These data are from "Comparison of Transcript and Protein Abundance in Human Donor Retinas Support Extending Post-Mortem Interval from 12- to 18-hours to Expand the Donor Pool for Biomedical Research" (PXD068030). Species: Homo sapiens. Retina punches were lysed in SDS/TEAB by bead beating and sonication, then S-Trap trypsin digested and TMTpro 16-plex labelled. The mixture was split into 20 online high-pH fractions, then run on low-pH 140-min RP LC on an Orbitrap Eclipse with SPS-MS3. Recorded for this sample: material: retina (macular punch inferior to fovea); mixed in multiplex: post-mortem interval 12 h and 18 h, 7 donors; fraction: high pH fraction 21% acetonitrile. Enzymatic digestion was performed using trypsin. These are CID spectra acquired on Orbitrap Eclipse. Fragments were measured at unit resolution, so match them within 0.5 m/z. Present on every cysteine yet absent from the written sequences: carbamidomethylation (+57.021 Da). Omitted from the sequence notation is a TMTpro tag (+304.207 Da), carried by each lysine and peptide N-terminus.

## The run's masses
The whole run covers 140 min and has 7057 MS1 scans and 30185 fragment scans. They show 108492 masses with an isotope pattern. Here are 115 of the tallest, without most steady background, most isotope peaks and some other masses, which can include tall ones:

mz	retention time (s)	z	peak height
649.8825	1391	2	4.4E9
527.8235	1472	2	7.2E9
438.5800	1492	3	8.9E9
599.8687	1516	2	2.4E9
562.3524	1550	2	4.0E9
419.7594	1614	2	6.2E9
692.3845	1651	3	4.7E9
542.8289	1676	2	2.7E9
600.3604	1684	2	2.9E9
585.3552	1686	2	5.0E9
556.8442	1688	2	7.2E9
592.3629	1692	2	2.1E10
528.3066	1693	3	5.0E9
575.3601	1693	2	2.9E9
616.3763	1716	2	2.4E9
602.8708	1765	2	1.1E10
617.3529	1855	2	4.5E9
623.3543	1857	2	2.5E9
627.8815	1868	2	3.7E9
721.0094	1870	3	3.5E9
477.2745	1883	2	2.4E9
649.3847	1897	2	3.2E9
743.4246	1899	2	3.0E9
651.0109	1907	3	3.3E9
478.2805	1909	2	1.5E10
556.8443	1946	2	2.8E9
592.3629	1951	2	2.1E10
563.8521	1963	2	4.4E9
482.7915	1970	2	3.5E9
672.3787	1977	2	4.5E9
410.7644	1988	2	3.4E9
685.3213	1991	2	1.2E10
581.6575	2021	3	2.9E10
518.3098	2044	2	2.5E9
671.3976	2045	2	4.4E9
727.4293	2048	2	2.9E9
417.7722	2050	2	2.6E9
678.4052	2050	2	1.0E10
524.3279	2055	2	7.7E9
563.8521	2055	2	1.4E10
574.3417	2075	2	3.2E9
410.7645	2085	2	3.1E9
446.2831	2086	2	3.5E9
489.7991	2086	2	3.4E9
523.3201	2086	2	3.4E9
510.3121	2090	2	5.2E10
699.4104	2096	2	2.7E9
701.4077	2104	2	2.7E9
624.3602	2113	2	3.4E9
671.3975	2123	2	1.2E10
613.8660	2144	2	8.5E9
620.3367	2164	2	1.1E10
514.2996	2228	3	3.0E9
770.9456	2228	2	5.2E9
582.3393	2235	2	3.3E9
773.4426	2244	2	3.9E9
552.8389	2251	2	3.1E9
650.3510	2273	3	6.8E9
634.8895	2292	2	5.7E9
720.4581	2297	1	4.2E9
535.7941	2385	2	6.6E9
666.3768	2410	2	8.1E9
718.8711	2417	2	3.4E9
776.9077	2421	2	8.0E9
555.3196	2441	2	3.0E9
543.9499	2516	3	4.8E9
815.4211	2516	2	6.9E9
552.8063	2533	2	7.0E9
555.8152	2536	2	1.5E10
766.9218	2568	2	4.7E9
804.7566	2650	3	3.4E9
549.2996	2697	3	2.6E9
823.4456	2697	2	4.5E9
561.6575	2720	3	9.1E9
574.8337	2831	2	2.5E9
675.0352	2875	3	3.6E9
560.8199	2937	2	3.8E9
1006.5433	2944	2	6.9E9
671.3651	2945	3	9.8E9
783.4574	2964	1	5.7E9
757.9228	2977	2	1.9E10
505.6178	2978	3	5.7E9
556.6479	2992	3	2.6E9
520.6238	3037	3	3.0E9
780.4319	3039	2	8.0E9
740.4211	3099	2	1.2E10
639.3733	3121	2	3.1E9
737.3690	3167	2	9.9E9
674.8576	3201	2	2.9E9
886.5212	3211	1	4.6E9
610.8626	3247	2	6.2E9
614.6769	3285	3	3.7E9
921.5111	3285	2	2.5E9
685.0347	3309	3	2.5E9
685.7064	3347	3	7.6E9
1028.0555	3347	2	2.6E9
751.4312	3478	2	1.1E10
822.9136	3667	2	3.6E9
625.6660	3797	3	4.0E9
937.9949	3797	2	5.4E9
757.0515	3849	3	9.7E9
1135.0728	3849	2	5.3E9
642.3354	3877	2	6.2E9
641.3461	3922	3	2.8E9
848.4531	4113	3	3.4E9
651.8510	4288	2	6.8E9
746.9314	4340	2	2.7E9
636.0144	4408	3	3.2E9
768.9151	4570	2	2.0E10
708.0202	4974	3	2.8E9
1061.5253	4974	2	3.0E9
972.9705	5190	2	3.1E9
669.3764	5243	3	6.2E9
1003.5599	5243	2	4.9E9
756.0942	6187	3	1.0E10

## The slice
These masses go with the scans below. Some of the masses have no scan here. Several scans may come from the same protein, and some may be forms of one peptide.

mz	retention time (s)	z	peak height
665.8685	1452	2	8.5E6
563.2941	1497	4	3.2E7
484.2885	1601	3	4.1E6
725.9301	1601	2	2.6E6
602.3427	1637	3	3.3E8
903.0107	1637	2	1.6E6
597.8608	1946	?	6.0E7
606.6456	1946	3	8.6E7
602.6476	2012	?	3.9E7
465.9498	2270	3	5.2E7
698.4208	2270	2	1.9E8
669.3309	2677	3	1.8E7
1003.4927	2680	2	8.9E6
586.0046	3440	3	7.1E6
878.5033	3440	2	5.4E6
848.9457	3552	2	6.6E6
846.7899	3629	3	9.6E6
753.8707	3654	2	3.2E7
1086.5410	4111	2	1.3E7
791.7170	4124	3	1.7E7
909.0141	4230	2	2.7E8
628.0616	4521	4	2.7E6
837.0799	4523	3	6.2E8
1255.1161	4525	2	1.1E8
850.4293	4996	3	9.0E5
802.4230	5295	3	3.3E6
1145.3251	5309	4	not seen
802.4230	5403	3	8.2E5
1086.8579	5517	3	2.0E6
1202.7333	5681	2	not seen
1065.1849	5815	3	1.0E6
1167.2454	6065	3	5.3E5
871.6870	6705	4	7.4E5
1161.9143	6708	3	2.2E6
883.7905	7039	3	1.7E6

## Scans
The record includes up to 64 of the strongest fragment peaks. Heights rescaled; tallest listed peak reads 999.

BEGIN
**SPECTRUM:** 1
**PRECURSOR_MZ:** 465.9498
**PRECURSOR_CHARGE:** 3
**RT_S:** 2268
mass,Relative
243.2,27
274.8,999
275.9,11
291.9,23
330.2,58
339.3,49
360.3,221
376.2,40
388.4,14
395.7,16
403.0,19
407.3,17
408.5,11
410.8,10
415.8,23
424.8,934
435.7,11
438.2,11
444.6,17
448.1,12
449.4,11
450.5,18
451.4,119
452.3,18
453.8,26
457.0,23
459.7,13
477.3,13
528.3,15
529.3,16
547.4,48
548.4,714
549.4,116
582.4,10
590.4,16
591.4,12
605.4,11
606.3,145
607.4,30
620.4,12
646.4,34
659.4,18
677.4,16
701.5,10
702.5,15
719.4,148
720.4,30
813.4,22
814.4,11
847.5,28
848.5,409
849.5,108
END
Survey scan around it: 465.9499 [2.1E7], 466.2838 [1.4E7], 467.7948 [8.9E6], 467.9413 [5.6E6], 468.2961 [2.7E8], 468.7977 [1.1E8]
Top candidate: TAEIEPK
Certainty: 98%
Annotation:
y2²⁺ 274.8
y3²⁺ 339.3
b4²⁺ 360.3
b5-H2O²⁺ 415.8
b5²⁺ 424.8
y1 451.4
y1 13C 452.3
y2 548.4
y2 13C 549.4
b3 606.3
b3 13C 607.4
b4 719.4
b4 13C 720.4
b5 848.5
b5 13C 849.5

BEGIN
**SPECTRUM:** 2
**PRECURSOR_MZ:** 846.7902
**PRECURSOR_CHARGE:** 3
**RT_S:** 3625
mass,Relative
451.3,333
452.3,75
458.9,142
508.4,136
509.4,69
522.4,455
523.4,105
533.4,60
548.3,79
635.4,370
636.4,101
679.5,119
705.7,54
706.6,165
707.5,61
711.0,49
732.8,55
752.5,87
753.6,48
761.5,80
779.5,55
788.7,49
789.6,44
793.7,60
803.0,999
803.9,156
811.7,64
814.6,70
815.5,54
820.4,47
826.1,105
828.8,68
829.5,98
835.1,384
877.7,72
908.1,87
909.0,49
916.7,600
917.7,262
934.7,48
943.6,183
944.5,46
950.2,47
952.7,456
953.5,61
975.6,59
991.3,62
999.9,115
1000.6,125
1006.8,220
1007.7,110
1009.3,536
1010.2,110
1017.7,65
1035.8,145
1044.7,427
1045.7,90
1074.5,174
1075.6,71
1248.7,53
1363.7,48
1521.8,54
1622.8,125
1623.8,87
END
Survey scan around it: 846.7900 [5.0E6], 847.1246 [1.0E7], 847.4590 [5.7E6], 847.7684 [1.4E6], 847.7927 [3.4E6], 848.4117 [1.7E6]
Top candidate: N(+0.98)GASPNEVSSDGTTPLAIAK
Certainty: 90%
Lower-ranked matches: NGASPN(+0.98)EVSSDGTTPLAIAK (5%)
Annotation (first sequence):
y1 451.3
y1 13C 452.3
y6²⁺ 458.9
y2 522.4
y2 13C 523.4
b3 548.3
y3 or b4 635.4
y4 706.6
y4 13C 707.5
b12²⁺ 711.0
b13-H2O²⁺ 752.5
b13²⁺ 761.5
b14-H2O²⁺ 803.0
b6-NH3 829.5
b16-H2O²⁺ 908.1
y6 916.7
y6 13C 917.7
b17-H2O²⁺ or y16-H2O²⁺ 943.6
y16²⁺ or b17²⁺ 952.7
b7 975.6
b18²⁺ 1009.3
y7 1017.7
b19-H2O²⁺ 1035.8
b19²⁺ 1044.7
b8 1074.5
b8 13C 1075.6
b10 1248.7
b11 1363.7
b13 1521.8
b14 1622.8
b14 13C 1623.8

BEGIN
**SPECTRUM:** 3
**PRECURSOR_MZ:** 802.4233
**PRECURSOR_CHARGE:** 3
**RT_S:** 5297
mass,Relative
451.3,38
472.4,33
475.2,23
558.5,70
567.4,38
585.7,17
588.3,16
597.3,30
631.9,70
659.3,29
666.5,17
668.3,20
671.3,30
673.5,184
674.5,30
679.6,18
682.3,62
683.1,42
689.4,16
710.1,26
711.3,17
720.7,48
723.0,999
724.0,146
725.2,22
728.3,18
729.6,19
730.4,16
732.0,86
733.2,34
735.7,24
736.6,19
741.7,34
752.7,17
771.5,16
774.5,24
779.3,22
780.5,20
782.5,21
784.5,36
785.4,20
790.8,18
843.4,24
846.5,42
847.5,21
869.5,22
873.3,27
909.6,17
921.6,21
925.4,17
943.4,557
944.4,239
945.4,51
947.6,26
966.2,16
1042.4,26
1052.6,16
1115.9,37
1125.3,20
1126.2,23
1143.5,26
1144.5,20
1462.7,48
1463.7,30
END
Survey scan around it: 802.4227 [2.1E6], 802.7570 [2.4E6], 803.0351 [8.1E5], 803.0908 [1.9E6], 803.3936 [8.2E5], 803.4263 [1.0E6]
Top candidate: SELVITWETVPEELQN(+0.98)GR
Certainty: 80%
Lower-ranked matches: SELVITWETVPEELQ(+0.98)NGR (5%); none of these (15%)
Annotation (first sequence):
y8²⁺ 472.4
y4 475.2
b9-H2O²⁺ 673.5
b10-H2O²⁺ 723.0
b10²⁺ 732.0
y8 943.4
y8 13C 944.4
b6 947.6
y9 1042.4
y10 1143.5
y10 13C 1144.5
b10 1462.7
b10 13C 1463.7

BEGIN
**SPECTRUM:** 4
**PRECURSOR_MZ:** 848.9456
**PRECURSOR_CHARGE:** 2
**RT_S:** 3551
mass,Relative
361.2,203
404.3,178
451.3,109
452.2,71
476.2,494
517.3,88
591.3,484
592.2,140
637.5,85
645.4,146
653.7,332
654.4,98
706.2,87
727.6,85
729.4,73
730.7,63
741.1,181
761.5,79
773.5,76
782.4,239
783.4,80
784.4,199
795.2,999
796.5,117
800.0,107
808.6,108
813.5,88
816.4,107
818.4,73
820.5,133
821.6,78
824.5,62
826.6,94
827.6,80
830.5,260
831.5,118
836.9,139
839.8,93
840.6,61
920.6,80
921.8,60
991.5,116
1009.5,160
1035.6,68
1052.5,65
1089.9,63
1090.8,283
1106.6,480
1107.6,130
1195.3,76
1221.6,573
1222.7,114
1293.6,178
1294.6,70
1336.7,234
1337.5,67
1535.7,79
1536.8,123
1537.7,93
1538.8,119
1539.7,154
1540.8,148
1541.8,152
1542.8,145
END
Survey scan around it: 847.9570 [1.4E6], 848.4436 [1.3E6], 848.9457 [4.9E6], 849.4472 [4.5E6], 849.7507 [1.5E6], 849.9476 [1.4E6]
Top candidate: VLQQFADN(+0.98)DVSR
Certainty: 99%
Annotation:
y3 361.2
b1 404.3
y4 476.2
b2 517.3
y5 591.3
y5 13C 592.2
b3 645.4
y6 706.2
b4 773.5
precursor-H2O²⁺ 839.8
b5 920.6
b5 13C 921.8
b6 991.5
y9 1052.5
b7 1106.6
b7 13C 1107.6
b8 1221.6
b8 13C 1222.7
y11 1293.6
y11 13C 1294.6
b9 1336.7
b9 13C 1337.5

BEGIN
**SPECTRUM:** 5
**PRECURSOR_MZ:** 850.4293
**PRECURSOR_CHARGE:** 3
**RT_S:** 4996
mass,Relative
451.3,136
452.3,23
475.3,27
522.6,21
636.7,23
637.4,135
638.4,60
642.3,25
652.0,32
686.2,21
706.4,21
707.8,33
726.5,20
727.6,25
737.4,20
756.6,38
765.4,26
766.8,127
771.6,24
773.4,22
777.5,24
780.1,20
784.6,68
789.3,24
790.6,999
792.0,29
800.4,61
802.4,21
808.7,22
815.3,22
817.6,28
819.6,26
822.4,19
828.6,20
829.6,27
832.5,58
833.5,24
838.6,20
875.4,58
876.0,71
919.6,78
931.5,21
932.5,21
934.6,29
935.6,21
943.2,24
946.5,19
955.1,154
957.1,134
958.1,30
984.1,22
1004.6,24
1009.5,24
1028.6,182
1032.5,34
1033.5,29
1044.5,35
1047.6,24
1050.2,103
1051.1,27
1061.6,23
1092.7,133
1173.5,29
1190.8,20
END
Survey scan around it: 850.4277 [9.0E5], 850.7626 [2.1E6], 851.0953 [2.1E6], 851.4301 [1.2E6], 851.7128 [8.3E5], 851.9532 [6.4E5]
Top candidate: GLPDDELEEDQFGYWK
Certainty: 90%
Annotation:
y1 451.3
y1 13C 452.3
b2 475.3
y2 637.4
y2 13C 638.4
y3 800.4
b5 802.4
b6 931.5
b14²⁺ 957.1
y5 1004.6
b7 1044.5
b15²⁺ 1050.2
b8 1173.5

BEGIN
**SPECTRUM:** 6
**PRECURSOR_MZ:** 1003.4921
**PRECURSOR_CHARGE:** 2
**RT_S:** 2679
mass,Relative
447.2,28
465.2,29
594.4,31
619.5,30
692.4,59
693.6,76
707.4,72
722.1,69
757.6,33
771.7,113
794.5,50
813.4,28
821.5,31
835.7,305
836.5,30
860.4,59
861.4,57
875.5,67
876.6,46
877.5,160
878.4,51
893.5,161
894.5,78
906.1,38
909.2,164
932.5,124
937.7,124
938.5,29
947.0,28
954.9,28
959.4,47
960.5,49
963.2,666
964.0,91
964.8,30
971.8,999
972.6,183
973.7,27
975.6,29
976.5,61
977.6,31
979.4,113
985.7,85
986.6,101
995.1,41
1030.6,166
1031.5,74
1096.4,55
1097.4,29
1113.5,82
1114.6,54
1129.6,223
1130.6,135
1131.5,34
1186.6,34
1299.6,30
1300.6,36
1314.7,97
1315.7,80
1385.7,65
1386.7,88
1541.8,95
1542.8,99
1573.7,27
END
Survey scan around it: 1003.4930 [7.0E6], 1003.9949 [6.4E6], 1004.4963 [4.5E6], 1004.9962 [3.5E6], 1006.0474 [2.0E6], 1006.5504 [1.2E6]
Top candidate: ECISVHVGQAGVQM(+15.99)GN
Certainty: 99%
Annotation:
y4-H2O 447.2
y4 465.2
b2 594.4
y7 692.4
b3 707.4
b12²⁺ 771.7
b4 794.5
b13²⁺ 835.7
y9-NH3 860.4
b5-H2O 875.5
b5-H2O 13C 876.6
y9 877.5
y9 13C 878.4
b5 893.5
b5 13C 894.5
b14²⁺ 909.2
b15²⁺ 937.7
y10-NH3 959.4
y10 976.5
y10 13C 977.6
b6 1030.6
b6 13C 1031.5
y11-NH3 1096.4
y11-NH3 13C 1097.4
y11 1113.5
y11 13C 1114.6
b7 1129.6
b7 13C 1130.6
b8 1186.6
y13 1299.6
b9 1314.7
b9 13C 1315.7
b10 1385.7
b12 1541.8
b12 13C 1542.8

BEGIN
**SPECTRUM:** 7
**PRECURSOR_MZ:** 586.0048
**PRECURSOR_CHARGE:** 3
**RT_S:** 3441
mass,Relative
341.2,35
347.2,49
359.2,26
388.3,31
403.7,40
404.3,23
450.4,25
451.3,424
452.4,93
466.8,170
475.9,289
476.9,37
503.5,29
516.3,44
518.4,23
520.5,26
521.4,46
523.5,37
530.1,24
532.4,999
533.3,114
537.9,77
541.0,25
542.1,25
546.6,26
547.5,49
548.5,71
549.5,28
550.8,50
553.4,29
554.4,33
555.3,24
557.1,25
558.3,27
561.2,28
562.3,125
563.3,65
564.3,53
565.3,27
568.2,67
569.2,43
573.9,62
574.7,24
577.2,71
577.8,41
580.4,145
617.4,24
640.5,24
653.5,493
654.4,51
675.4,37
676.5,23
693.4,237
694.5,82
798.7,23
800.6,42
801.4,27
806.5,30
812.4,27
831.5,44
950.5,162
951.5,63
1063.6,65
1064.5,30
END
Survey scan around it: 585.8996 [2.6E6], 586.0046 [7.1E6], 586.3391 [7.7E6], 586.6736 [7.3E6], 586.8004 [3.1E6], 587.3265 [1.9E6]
Top candidate: SNEDSLILEK
Certainty: 99%
Annotation:
y1 451.3
y1 13C 452.4
b6-H2O²⁺ 466.8
b6²⁺ 475.9
b7²⁺ 532.4
y2-H2O 562.3
y2 580.4
b9²⁺ 653.5
y3-H2O 675.4
y3 693.4
y3 13C 694.5
y4 806.5
b6 950.5
b6 13C 951.5
b7 1063.6
b7 13C 1064.5

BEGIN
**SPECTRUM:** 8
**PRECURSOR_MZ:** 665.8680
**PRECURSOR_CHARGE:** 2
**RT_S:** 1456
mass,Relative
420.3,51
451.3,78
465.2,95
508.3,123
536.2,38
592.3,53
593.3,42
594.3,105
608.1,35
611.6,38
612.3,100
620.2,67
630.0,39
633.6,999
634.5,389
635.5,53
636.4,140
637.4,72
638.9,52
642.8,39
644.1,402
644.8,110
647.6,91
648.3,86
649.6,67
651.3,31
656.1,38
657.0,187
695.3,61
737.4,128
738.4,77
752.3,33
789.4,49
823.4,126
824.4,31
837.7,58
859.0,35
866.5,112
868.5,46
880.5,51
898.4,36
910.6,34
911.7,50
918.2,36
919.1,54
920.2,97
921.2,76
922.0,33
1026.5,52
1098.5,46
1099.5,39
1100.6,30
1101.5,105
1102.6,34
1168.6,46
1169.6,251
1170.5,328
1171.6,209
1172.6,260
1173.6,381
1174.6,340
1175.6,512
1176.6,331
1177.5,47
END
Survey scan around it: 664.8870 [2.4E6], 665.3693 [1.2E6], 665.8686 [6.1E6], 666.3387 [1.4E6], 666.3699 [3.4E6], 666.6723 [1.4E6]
Top candidate: CETGAGK
Certainty: 80%
Lower-ranked matches: none of these (20%)
Annotation:
y1 451.3
b1 465.2
y2 508.3
b2 594.3
y4 636.4
y4 13C 637.4
precursor-H2O²⁺ 657.0
b3 695.3
y5 737.4
y5 13C 738.4
b4 752.3
b5 823.4
b5 13C 824.4
y6 866.5
b6 880.5

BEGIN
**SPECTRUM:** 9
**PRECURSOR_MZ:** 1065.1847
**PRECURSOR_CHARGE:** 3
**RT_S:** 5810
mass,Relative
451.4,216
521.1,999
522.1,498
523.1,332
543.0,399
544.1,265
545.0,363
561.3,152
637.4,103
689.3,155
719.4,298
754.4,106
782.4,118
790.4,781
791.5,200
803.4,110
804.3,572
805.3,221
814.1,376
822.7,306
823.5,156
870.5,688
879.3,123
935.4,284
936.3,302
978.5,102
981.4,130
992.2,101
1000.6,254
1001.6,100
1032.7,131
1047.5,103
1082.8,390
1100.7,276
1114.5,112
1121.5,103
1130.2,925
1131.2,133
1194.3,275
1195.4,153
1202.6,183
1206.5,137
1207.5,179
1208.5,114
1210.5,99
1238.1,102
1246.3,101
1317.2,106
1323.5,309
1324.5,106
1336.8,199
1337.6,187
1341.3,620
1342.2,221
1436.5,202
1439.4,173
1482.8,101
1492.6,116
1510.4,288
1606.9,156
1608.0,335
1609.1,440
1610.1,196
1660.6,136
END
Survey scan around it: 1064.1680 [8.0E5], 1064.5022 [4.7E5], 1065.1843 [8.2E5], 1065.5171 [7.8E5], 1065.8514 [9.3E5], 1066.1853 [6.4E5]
Top candidate: DISVAPLNADDQTLLEQMMDQDDGVR
Certainty: 90%
Annotation:
y5 561.3
y6 689.3
b4 719.4
b5 790.4
b5 13C 791.5
y7 804.3
y7 13C 805.3
b13-H2O²⁺ 814.1
b13²⁺ 822.7
b14-H2O²⁺ 870.5
b14²⁺ 879.3
y8 935.4
b15²⁺ 936.3
b7 or b16²⁺ 1000.6
b8 1114.5
b18²⁺ 1130.2
y10 1194.3
y10 13C 1195.4
y21²⁺ 1202.6
y22²⁺ 1238.1
b21²⁺ 1317.2
y11 1323.5
y11 13C 1324.5
y12 1436.5
b25²⁺ 1510.4

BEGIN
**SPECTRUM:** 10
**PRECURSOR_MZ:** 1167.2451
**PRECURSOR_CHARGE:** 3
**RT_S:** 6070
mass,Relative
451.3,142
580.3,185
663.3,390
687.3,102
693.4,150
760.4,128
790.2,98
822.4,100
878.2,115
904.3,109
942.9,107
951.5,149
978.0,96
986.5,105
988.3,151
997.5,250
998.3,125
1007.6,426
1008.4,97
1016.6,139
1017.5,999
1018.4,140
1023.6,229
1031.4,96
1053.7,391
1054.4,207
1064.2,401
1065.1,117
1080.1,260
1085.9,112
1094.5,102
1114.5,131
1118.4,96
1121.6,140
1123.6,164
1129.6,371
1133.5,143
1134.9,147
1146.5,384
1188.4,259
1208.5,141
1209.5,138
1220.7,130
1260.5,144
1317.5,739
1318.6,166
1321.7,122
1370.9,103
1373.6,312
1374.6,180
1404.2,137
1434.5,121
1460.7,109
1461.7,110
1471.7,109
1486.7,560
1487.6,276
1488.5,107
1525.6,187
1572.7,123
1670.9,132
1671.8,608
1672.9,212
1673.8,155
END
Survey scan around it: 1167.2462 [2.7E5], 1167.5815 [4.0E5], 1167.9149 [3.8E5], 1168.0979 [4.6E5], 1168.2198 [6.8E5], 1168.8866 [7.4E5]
Top candidate: YGESYLDQILN(+0.98)GM(+15.99)DEELGSLEELEK
Certainty: 90%
Annotation:
y1 451.3
y2 580.3
y3 693.4
y4 822.4
b5 904.3
y5 951.5
y15²⁺ 1007.6
b15-H2O²⁺ 1016.6
b6 1017.5
b6 13C 1018.4
y16²⁺ 1064.2
b7-H2O 1114.5
y7-H2O 1133.5
b17²⁺ 1146.5
y8 1208.5
b8 1260.5
y9 1321.7
b9 1373.6
b9 13C 1374.6
b22²⁺ 1404.2
b23²⁺ 1460.7
b10 1486.7
b10 13C 1487.6
b24²⁺ 1525.6

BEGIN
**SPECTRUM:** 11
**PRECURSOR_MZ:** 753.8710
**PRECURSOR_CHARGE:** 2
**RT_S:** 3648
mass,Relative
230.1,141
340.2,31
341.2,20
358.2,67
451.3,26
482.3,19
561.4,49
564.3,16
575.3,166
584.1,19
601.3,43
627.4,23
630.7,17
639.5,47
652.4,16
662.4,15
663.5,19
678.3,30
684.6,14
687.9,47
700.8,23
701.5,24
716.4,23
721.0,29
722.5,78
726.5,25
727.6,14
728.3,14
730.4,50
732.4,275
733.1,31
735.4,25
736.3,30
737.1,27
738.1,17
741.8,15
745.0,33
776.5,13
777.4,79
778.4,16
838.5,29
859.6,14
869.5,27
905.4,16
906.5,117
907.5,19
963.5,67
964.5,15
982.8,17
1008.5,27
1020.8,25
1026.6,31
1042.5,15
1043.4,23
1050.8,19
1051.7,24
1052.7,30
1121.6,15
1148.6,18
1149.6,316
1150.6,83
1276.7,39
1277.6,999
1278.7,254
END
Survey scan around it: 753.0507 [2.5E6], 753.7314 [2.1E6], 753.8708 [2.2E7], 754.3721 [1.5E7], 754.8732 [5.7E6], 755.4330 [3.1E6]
Top candidate: CVNVEGWQPN
Certainty: 99%
Annotation:
y2 230.1
y3-H2O 340.2
y3 358.2
b2 564.3
y5 601.3
b3 678.3
y6 730.4
precursor-H2O²⁺ 745.0
b4 777.4
b4 13C 778.4
b5 906.5
b5 13C 907.5
b6 963.5
b6 13C 964.5
b7 1149.6
b7 13C 1150.6
b8 1277.6
b8 13C 1278.7

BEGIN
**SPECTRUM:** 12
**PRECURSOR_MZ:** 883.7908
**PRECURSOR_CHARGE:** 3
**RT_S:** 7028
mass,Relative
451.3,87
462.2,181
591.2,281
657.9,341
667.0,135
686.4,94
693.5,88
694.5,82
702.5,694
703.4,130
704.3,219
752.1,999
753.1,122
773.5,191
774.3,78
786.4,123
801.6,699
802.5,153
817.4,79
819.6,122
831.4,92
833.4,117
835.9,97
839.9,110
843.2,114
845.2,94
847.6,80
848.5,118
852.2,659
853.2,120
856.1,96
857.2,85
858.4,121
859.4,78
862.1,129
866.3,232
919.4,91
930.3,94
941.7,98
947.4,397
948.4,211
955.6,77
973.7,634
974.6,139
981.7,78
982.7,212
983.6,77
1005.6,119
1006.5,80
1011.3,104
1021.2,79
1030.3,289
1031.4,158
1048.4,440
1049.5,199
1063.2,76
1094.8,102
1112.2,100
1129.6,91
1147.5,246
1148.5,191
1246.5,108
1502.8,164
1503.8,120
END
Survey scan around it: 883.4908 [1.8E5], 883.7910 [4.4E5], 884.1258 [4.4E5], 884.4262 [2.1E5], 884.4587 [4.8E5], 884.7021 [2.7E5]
Top candidate: INQLISETEAVVTNELEDGDR
Certainty: 99%
Annotation:
y4 462.2
y5 591.2
b10-H2O²⁺ 693.5
b10²⁺ 702.5
y6 704.3
b11²⁺ 752.1
b4 773.5
b12²⁺ 801.6
y7 833.4
b13²⁺ 852.2
y8 947.4
y8 13C 948.4
b6-H2O 955.6
b15²⁺ 973.7
b16-H2O²⁺ 1021.2
b16²⁺ 1030.3
y9 1048.4
y9 13C 1049.5
b17²⁺ 1094.8
y10 1147.5
y10 13C 1148.5
y11 1246.5
b11 1502.8
b11 13C 1503.8

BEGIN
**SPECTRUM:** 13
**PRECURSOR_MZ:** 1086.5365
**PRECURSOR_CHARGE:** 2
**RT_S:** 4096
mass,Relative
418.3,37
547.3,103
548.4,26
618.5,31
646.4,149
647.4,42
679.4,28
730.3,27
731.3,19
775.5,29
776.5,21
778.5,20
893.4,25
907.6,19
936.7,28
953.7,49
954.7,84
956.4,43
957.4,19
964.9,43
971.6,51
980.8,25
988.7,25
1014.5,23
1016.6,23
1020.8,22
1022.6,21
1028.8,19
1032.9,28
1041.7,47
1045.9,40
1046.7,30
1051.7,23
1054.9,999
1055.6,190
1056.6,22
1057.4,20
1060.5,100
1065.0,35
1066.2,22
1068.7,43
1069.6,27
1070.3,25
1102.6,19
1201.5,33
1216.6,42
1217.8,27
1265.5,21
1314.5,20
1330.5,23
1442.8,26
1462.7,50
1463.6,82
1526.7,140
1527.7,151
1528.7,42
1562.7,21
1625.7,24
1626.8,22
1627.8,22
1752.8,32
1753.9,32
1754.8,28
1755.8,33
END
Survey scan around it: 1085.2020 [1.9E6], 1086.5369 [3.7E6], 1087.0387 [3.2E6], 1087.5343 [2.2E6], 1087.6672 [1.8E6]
Top candidate: LEVPVEMNPEGYM(+15.99)TSR
Certainty: 99%
Annotation:
b1 418.3
b2 547.3
b2 13C 548.4
a3 618.5
b3 646.4
b3 13C 647.4
y6 730.3
b6-H2O 953.7
y8 956.4
y8 13C 957.4
b6 971.6
b7 1102.6
y10 1201.5
b8 1216.6
b8 13C 1217.8
y11 1330.5
b10 1442.8
y13 1526.7
y13 13C 1527.7
y14 1625.7
y14 13C 1626.8

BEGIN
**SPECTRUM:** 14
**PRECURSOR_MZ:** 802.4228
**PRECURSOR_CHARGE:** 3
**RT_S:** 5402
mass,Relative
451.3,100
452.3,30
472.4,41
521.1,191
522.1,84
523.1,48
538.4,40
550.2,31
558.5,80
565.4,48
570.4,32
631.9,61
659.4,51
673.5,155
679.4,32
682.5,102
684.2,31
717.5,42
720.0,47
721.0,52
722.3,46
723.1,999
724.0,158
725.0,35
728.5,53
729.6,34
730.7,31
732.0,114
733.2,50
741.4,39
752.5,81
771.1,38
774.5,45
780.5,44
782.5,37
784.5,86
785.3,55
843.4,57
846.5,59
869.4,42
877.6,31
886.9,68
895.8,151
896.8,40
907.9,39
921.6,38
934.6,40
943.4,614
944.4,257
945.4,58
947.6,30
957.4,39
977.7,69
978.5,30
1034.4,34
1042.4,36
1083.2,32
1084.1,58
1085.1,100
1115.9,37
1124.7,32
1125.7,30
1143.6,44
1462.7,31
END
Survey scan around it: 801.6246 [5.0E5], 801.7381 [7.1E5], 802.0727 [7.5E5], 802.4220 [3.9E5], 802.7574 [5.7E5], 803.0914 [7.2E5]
Top candidate: SELVITWETVPEELQN(+0.98)GR
Certainty: 90%
Lower-ranked matches: SELVITWETVPEELQ(+0.98)NGR (5%)
Annotation (first sequence):
b2 521.1
b2 13C 522.1
b9-H2O²⁺ 673.5
b9²⁺ 682.5
b10-H2O²⁺ 723.1
b10²⁺ 732.0
y8 943.4
y8 13C 944.4
b6 947.6
y9 1042.4
y10 1143.6
b10 1462.7

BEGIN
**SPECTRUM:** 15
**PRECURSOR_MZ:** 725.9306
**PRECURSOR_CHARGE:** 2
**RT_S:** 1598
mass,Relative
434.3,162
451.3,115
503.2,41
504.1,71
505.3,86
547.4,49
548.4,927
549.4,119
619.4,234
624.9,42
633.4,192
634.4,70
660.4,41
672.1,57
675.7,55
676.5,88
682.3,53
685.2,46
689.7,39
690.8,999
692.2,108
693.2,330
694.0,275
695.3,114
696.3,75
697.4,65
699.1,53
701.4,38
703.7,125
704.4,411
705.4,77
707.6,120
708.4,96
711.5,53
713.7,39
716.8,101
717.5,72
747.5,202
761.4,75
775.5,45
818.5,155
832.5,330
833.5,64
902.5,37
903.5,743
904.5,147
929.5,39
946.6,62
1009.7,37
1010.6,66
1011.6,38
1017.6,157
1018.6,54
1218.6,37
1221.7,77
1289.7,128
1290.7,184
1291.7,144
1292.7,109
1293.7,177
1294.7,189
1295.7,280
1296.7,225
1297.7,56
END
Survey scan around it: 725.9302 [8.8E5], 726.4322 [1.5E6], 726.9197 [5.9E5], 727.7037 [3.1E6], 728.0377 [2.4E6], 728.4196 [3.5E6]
Top candidate: EAQAGAAPK
Certainty: 99%
Annotation:
b1 434.3
y1 451.3
b2 505.3
y2 548.4
y2 13C 549.4
y3 619.4
b3 633.4
b3 13C 634.4
b4 704.4
b4 13C 705.4
precursor-H2O²⁺ 716.8
y5 747.5
b5 761.4
y6 818.5
b6 832.5
b6 13C 833.5
b7 903.5
b7 13C 904.5
y7-NH3 929.5
y7 946.6
y8 1017.6
y8 13C 1018.6

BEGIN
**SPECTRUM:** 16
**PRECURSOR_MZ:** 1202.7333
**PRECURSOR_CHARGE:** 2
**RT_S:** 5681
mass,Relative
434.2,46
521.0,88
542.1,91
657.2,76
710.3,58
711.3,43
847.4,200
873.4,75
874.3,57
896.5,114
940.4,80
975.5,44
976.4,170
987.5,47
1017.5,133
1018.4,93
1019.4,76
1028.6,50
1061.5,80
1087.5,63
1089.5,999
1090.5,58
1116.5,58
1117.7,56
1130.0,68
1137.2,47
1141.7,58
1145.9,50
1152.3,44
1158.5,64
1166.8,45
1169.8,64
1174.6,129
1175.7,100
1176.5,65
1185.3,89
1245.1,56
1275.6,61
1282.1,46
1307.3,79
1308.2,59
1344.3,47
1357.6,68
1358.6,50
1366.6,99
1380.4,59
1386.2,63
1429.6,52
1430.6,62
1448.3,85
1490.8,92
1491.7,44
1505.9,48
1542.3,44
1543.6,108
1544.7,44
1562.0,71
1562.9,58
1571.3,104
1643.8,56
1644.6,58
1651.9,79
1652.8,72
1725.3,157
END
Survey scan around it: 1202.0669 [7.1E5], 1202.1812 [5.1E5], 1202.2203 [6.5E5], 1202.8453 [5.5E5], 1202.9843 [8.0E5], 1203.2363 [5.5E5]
Top candidate: not identified

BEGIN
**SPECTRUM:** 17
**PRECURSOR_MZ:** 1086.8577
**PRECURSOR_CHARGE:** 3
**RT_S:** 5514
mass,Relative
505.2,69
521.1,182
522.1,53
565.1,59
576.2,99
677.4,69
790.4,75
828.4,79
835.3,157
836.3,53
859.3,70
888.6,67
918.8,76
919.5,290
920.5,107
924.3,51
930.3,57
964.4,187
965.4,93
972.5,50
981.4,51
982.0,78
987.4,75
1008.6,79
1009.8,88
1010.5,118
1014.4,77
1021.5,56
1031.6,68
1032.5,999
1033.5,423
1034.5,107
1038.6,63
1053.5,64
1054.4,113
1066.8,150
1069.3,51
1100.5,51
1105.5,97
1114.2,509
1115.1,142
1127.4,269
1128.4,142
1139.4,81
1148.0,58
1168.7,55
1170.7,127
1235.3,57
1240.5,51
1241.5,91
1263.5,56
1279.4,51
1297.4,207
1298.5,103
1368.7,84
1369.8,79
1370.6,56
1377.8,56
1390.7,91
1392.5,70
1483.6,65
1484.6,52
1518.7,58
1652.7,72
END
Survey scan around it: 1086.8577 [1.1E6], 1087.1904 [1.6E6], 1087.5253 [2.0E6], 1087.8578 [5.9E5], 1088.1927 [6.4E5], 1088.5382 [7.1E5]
Top candidate: SN(+0.98)GILEIPNFQQEDAGLYECVAENSR
Certainty: 95%
Annotation:
y4 505.2
y5 576.2
b4 677.4
b5 790.4
y7 835.3
y7 13C 836.3
b13²⁺ 888.6
b6 919.5
b6 13C 920.5
y8 964.4
y8 13C 965.4
b15-H2O²⁺ 972.5
b15²⁺ 981.4
y17²⁺ 1008.6
b16²⁺ 1009.8
b7-H2O 1014.4
b7 1032.5
b7 13C 1033.5
b17²⁺ 1066.8
y19²⁺ 1114.2
y9 1127.4
y9 13C 1128.4
b18²⁺ 1148.0
y20²⁺ 1170.7
y10 1240.5
y11 1297.4
y11 13C 1298.5
y12 or b22-H2O²⁺ 1368.7
b22²⁺ 1377.8
b10 1390.7
y13 1483.6
y13 13C 1484.6
b11 1518.7

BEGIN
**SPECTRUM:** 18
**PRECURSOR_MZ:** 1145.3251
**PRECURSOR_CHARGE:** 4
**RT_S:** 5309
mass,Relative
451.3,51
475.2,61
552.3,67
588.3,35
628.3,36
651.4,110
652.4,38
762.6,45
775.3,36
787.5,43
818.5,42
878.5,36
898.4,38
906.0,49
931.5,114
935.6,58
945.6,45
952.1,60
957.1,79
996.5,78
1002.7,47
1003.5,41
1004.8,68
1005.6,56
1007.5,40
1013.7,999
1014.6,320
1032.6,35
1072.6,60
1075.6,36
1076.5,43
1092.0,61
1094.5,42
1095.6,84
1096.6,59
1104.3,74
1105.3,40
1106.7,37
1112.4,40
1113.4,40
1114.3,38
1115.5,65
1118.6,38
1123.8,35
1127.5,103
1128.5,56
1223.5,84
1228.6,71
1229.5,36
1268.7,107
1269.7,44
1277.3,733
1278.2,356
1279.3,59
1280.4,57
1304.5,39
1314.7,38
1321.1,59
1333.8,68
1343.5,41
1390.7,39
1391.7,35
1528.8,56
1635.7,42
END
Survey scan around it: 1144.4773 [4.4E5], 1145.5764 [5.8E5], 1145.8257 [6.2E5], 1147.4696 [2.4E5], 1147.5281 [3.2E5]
Top candidate: N(+0.98)TFTQVVQGNEFQNIPGEQVTEEQFTDEQGNIVTK
Certainty: 65%
Lower-ranked matches: NTFTQ(+0.98)VVQGNEFQNIPGEQVTEEQFTDEQGNIVTK (10%); none of these (25%)
Annotation (first sequence):
y1 451.3
y2 552.3
y3 651.4
y3 13C 652.4
y5 878.5
y6 935.6
b6 996.5
b15²⁺ 1013.7
b7 1095.6
b7 13C 1096.6
y17-NH3²⁺ 1127.5
b8 1223.5
y19²⁺ 1228.6
b20²⁺ 1268.7
y20²⁺ 1277.3
y21²⁺ 1333.8

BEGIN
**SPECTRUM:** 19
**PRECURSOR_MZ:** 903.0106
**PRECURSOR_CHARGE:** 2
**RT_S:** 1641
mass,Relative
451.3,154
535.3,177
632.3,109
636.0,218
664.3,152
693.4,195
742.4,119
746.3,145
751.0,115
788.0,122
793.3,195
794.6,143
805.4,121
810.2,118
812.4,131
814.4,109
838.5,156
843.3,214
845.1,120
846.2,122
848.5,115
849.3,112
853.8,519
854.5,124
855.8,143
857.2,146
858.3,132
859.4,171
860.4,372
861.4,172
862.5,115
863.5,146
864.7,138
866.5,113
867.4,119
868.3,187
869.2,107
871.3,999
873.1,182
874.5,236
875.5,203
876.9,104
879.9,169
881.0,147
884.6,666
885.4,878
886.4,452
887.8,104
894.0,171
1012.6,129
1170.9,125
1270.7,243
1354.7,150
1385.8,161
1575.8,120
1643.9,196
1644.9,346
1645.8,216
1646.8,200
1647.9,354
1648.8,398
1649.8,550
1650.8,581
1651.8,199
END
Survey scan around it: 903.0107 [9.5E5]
Top candidate: DDEEKEK
Certainty: 90%
Annotation:
y1 451.3
b2 535.3
y5²⁺ 636.0
b3 664.3
y6²⁺ 693.4
b4 793.3
precursor-H2O²⁺ 894.0
y3 1012.6
y5 1270.7
b6 1354.7
y6 1385.8

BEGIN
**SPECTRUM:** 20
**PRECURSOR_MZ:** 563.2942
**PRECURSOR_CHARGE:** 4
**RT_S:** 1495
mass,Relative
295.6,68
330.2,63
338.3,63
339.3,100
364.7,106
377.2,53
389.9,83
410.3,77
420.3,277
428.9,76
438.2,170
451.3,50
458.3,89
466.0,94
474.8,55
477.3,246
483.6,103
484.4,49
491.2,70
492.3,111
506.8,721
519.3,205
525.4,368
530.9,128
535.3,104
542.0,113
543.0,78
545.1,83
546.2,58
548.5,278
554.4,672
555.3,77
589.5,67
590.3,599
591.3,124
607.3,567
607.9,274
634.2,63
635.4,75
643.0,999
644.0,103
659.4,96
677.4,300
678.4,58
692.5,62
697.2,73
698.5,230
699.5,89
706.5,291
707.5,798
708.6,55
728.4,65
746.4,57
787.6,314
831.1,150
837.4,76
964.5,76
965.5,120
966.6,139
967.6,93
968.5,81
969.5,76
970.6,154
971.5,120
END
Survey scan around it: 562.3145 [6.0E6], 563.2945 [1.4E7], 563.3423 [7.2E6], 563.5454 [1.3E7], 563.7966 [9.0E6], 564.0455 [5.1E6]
Top candidate: DGISCEASNPHGNKR
Certainty: 99%
Annotation:
y4²⁺ 389.9
b1 420.3
y5²⁺ 458.3
b2 477.3
y6²⁺ 506.8
b7²⁺ 519.3
y11³⁺ 525.4
y2-H2O 589.5
b3 590.3
b3 13C 591.3
y8²⁺ or y2 607.3
y9²⁺ 643.0
b4-H2O or b10-H2O²⁺ 659.4
b4 677.4
b4 13C 678.4
y10-H2O²⁺ 698.5
y10²⁺ 707.5
y11²⁺ 787.6
y12²⁺ 831.1
b5 837.4
b6 966.6
b6 13C 967.6

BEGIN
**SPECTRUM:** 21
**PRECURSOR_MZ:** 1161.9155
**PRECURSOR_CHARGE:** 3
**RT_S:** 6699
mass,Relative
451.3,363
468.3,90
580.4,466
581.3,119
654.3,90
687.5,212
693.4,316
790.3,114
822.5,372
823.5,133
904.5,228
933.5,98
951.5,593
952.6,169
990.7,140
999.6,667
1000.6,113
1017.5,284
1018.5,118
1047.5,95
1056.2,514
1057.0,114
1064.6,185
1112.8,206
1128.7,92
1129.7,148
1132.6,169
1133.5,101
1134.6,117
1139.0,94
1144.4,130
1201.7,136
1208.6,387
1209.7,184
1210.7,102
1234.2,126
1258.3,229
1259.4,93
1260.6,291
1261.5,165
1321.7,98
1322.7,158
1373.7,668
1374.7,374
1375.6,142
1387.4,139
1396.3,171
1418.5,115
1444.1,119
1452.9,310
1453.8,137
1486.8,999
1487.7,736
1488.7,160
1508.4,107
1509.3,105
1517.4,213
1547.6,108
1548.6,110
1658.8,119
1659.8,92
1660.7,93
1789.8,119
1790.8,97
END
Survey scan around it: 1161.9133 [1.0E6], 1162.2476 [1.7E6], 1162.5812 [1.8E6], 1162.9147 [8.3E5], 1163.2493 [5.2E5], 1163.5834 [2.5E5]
Compared with scan 10, this peptide measures about 15.99 Da lighter. Recurring here: scan 10's b10, y1, y2, y3, y4, y5, y8 and y9. Moved by the same mass, divided by the ion's charge: scan 10's b22²⁺ to 1396.3, b23²⁺ to 1452.9, b24²⁺ to 1517.4, y15²⁺ to 999.6, y16²⁺ to 1056.2.
Top candidate: YGESYLDQILN(+0.98)GMDEELGSLEELEK
Certainty: 85%
Lower-ranked matches: none of these (15%)
Annotation:
y1 451.3
b1 468.3
y2 580.4
y2 13C 581.3
b3 654.3
b9²⁺ 687.5
y3 693.4
y4 822.5
y4 13C 823.5
b5 or y13-H2O²⁺ 904.5
y5 951.5
y5 13C 952.6
y15²⁺ 999.6
b6 or b15²⁺ 1017.5
y16²⁺ 1056.2
y6 1064.6
y17²⁺ 1112.8
b17-H2O²⁺ 1129.7
b7 1132.6
b7 13C 1133.5
y7-NH3 1134.6
b17²⁺ 1139.0
b19-H2O²⁺ 1201.7
y8 1208.6
y8 13C 1209.7
y19²⁺ 1234.2
b20-H2O²⁺ 1258.3
b8 1260.6
b8 13C 1261.5
y9 1321.7
b21-H2O²⁺ 1322.7
b9 1373.7
b9 13C 1374.7
b22²⁺ 1396.3
b23²⁺ 1452.9
b10 1486.8
b10 13C 1487.7
b24-H2O²⁺ or y24²⁺ 1508.4
b24²⁺ 1517.4
b12 1658.8
b12 13C 1659.8
b13 1789.8
b13 13C 1790.8

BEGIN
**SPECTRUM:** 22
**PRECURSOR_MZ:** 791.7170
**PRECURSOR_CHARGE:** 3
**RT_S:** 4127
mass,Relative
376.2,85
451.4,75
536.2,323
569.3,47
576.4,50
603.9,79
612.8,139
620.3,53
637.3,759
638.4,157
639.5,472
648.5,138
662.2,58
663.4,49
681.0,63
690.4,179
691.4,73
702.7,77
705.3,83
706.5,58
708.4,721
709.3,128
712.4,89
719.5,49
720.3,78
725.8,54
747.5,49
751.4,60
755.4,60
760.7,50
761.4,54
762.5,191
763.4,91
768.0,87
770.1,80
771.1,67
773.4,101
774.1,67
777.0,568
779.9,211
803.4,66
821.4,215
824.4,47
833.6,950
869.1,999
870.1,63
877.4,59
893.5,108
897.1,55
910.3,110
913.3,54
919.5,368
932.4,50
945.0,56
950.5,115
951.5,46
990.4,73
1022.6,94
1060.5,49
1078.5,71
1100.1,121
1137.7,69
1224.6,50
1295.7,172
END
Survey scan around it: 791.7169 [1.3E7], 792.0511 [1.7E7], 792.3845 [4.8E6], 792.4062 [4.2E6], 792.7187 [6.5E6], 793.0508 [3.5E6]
Top candidate: GTLSVMEDSAQEIATCNSR
Certainty: 99%
Annotation:
y3 376.2
y4 536.2
b3 576.4
b9-H2O²⁺ 603.9
b9²⁺ 612.8
y5-NH3 620.3
y5 637.3
y5 13C 638.4
b10-H2O²⁺ 639.5
b10²⁺ 648.5
y6-H2O 690.4
y6 708.4
y6 13C 709.3
b11²⁺ 712.4
b5 762.5
b5 13C 763.4
b12-H2O²⁺ 768.0
b12²⁺ 777.0
y7-H2O 803.4
y7 821.4
b13-H2O²⁺ 824.4
b13²⁺ 833.6
b14²⁺ 869.1
b6 893.5
b15²⁺ 919.5
y8-H2O 932.4
y8 950.5
y8 13C 951.5
b7 1022.6
y9-H2O 1060.5
y9 1078.5
b18²⁺ 1100.1
b8 1137.7
b9 1224.6
b10 1295.7

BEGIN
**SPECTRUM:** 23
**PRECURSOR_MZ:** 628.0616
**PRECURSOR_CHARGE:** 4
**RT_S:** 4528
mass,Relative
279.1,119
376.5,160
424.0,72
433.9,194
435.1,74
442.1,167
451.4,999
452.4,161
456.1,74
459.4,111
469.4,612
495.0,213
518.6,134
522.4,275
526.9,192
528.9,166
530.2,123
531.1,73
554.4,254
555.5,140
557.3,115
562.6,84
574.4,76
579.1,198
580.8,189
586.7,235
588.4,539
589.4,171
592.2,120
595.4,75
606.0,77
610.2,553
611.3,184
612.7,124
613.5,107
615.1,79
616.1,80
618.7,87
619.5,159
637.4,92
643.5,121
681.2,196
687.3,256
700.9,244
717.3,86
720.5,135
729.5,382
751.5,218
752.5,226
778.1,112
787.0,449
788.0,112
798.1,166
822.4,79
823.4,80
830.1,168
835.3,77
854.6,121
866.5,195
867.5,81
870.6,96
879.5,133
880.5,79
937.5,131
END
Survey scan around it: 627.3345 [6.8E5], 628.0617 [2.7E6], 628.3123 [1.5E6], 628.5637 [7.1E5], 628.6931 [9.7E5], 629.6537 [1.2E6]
Top candidate: LGIYDADGDGDFDVDDAK
Certainty: 99%
Annotation:
y1 451.4
y1 13C 452.4
b6²⁺ 469.4
y2 522.4
y7²⁺ 557.3
b3 588.4
b3 13C 589.4
y8²⁺ 615.1
y3 637.4
y9²⁺ 643.5
y10²⁺ 700.9
y11²⁺ 729.5
b4 751.5
y4 752.5
y12²⁺ 787.0
y13²⁺ 822.4
b13²⁺ 830.1
b5 866.5
b5 13C 867.5
b14²⁺ 879.5
b6 937.5

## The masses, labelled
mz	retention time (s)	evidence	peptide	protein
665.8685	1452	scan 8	CETGAGK (uncertain)	TUBA4A, if the peptide is right
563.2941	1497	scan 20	DGISCEASNPHGNKR	BCAM
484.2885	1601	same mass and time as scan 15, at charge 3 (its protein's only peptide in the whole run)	EAQAGAAPK	CDH20 (rests on one peptide)
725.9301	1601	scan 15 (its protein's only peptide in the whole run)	EAQAGAAPK	CDH20 (rests on one peptide)
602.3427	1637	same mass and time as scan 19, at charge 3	DDEEKEK	DNM1 (or a close relative)
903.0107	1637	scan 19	DDEEKEK	DNM1 (or a close relative)
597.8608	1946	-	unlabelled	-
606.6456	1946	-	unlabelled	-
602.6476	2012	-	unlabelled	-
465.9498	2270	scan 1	TAEIEPK	BCAM
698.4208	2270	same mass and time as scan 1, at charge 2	TAEIEPK	BCAM
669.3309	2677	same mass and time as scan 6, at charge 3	ECISVHVGQAGVQM(+15.99)GN	TUBA4A
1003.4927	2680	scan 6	ECISVHVGQAGVQM(+15.99)GN	TUBA4A
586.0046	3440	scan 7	SNEDSLILEK	PHF14
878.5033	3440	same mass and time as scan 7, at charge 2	SNEDSLILEK	PHF14
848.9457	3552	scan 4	VLQQFADN(+0.98)DVSR	HSD17B4
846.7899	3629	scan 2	N(+0.98)GASPNEVSSDGTTPLAIAK (site uncertain)	ANK1
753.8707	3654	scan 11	CVNVEGWQPN	AHCYL2
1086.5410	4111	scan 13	LEVPVEMNPEGYM(+15.99)TSR	BCAM
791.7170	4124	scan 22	GTLSVMEDSAQEIATCNSR	BCAM
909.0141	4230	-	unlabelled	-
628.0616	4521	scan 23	LGIYDADGDGDFDVDDAK	ASPH
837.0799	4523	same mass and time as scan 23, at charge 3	LGIYDADGDGDFDVDDAK	ASPH
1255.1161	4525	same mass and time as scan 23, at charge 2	LGIYDADGDGDFDVDDAK	ASPH
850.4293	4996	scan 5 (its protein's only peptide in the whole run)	GLPDDELEEDQFGYWK	ERCC6 (rests on one peptide)
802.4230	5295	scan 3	SELVITWETVPEELQN(+0.98)GR (site uncertain)	CNTN4
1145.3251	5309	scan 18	N(+0.98)TFTQVVQGNEFQNIPGEQVTEEQFTDEQGNIVTK (uncertain)	ANK1, if the peptide is right
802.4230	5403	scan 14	SELVITWETVPEELQN(+0.98)GR (site uncertain)	CNTN4
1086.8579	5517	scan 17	SN(+0.98)GILEIPNFQQEDAGLYECVAENSR	CNTN4
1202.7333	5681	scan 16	unlabelled	-
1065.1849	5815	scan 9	DISVAPLNADDQTLLEQMMDQDDGVR	XPR1
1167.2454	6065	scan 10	YGESYLDQILN(+0.98)GM(+15.99)DEELGSLEELEK	ANK1
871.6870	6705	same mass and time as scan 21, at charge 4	YGESYLDQILN(+0.98)GMDEELGSLEELEK	ANK1
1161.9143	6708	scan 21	YGESYLDQILN(+0.98)GMDEELGSLEELEK	ANK1
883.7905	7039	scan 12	INQLISETEAVVTNELEDGDR	XPR1

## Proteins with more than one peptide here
- Scans 1, 13, 20 and 22: 4 peptides of Basal cell adhesion molecule (BCAM, P50895). These scans cover residues 157-175, 192-207, 452-458 and 518-532 of its 628 residues.
- Scans 2, 10 and 21: 2 peptides of Ankyrin-1 (ANK1, P16157). These scans cover residues 756-775 and 1024-1048 of its 1881 residues. Scan 18 may belong here too.
- Scans 3, 14 and 17: 2 peptides of Contactin-4 (CNTN4, Q8IWV2). These scans cover residues 276-301 and 714-731 of its 1026 residues.
- Scans 9 and 12: 2 peptides of Solute carrier family 53 member 1 (XPR1, Q9UBH6). These scans cover residues 191-211 and 628-653 of its 696 residues.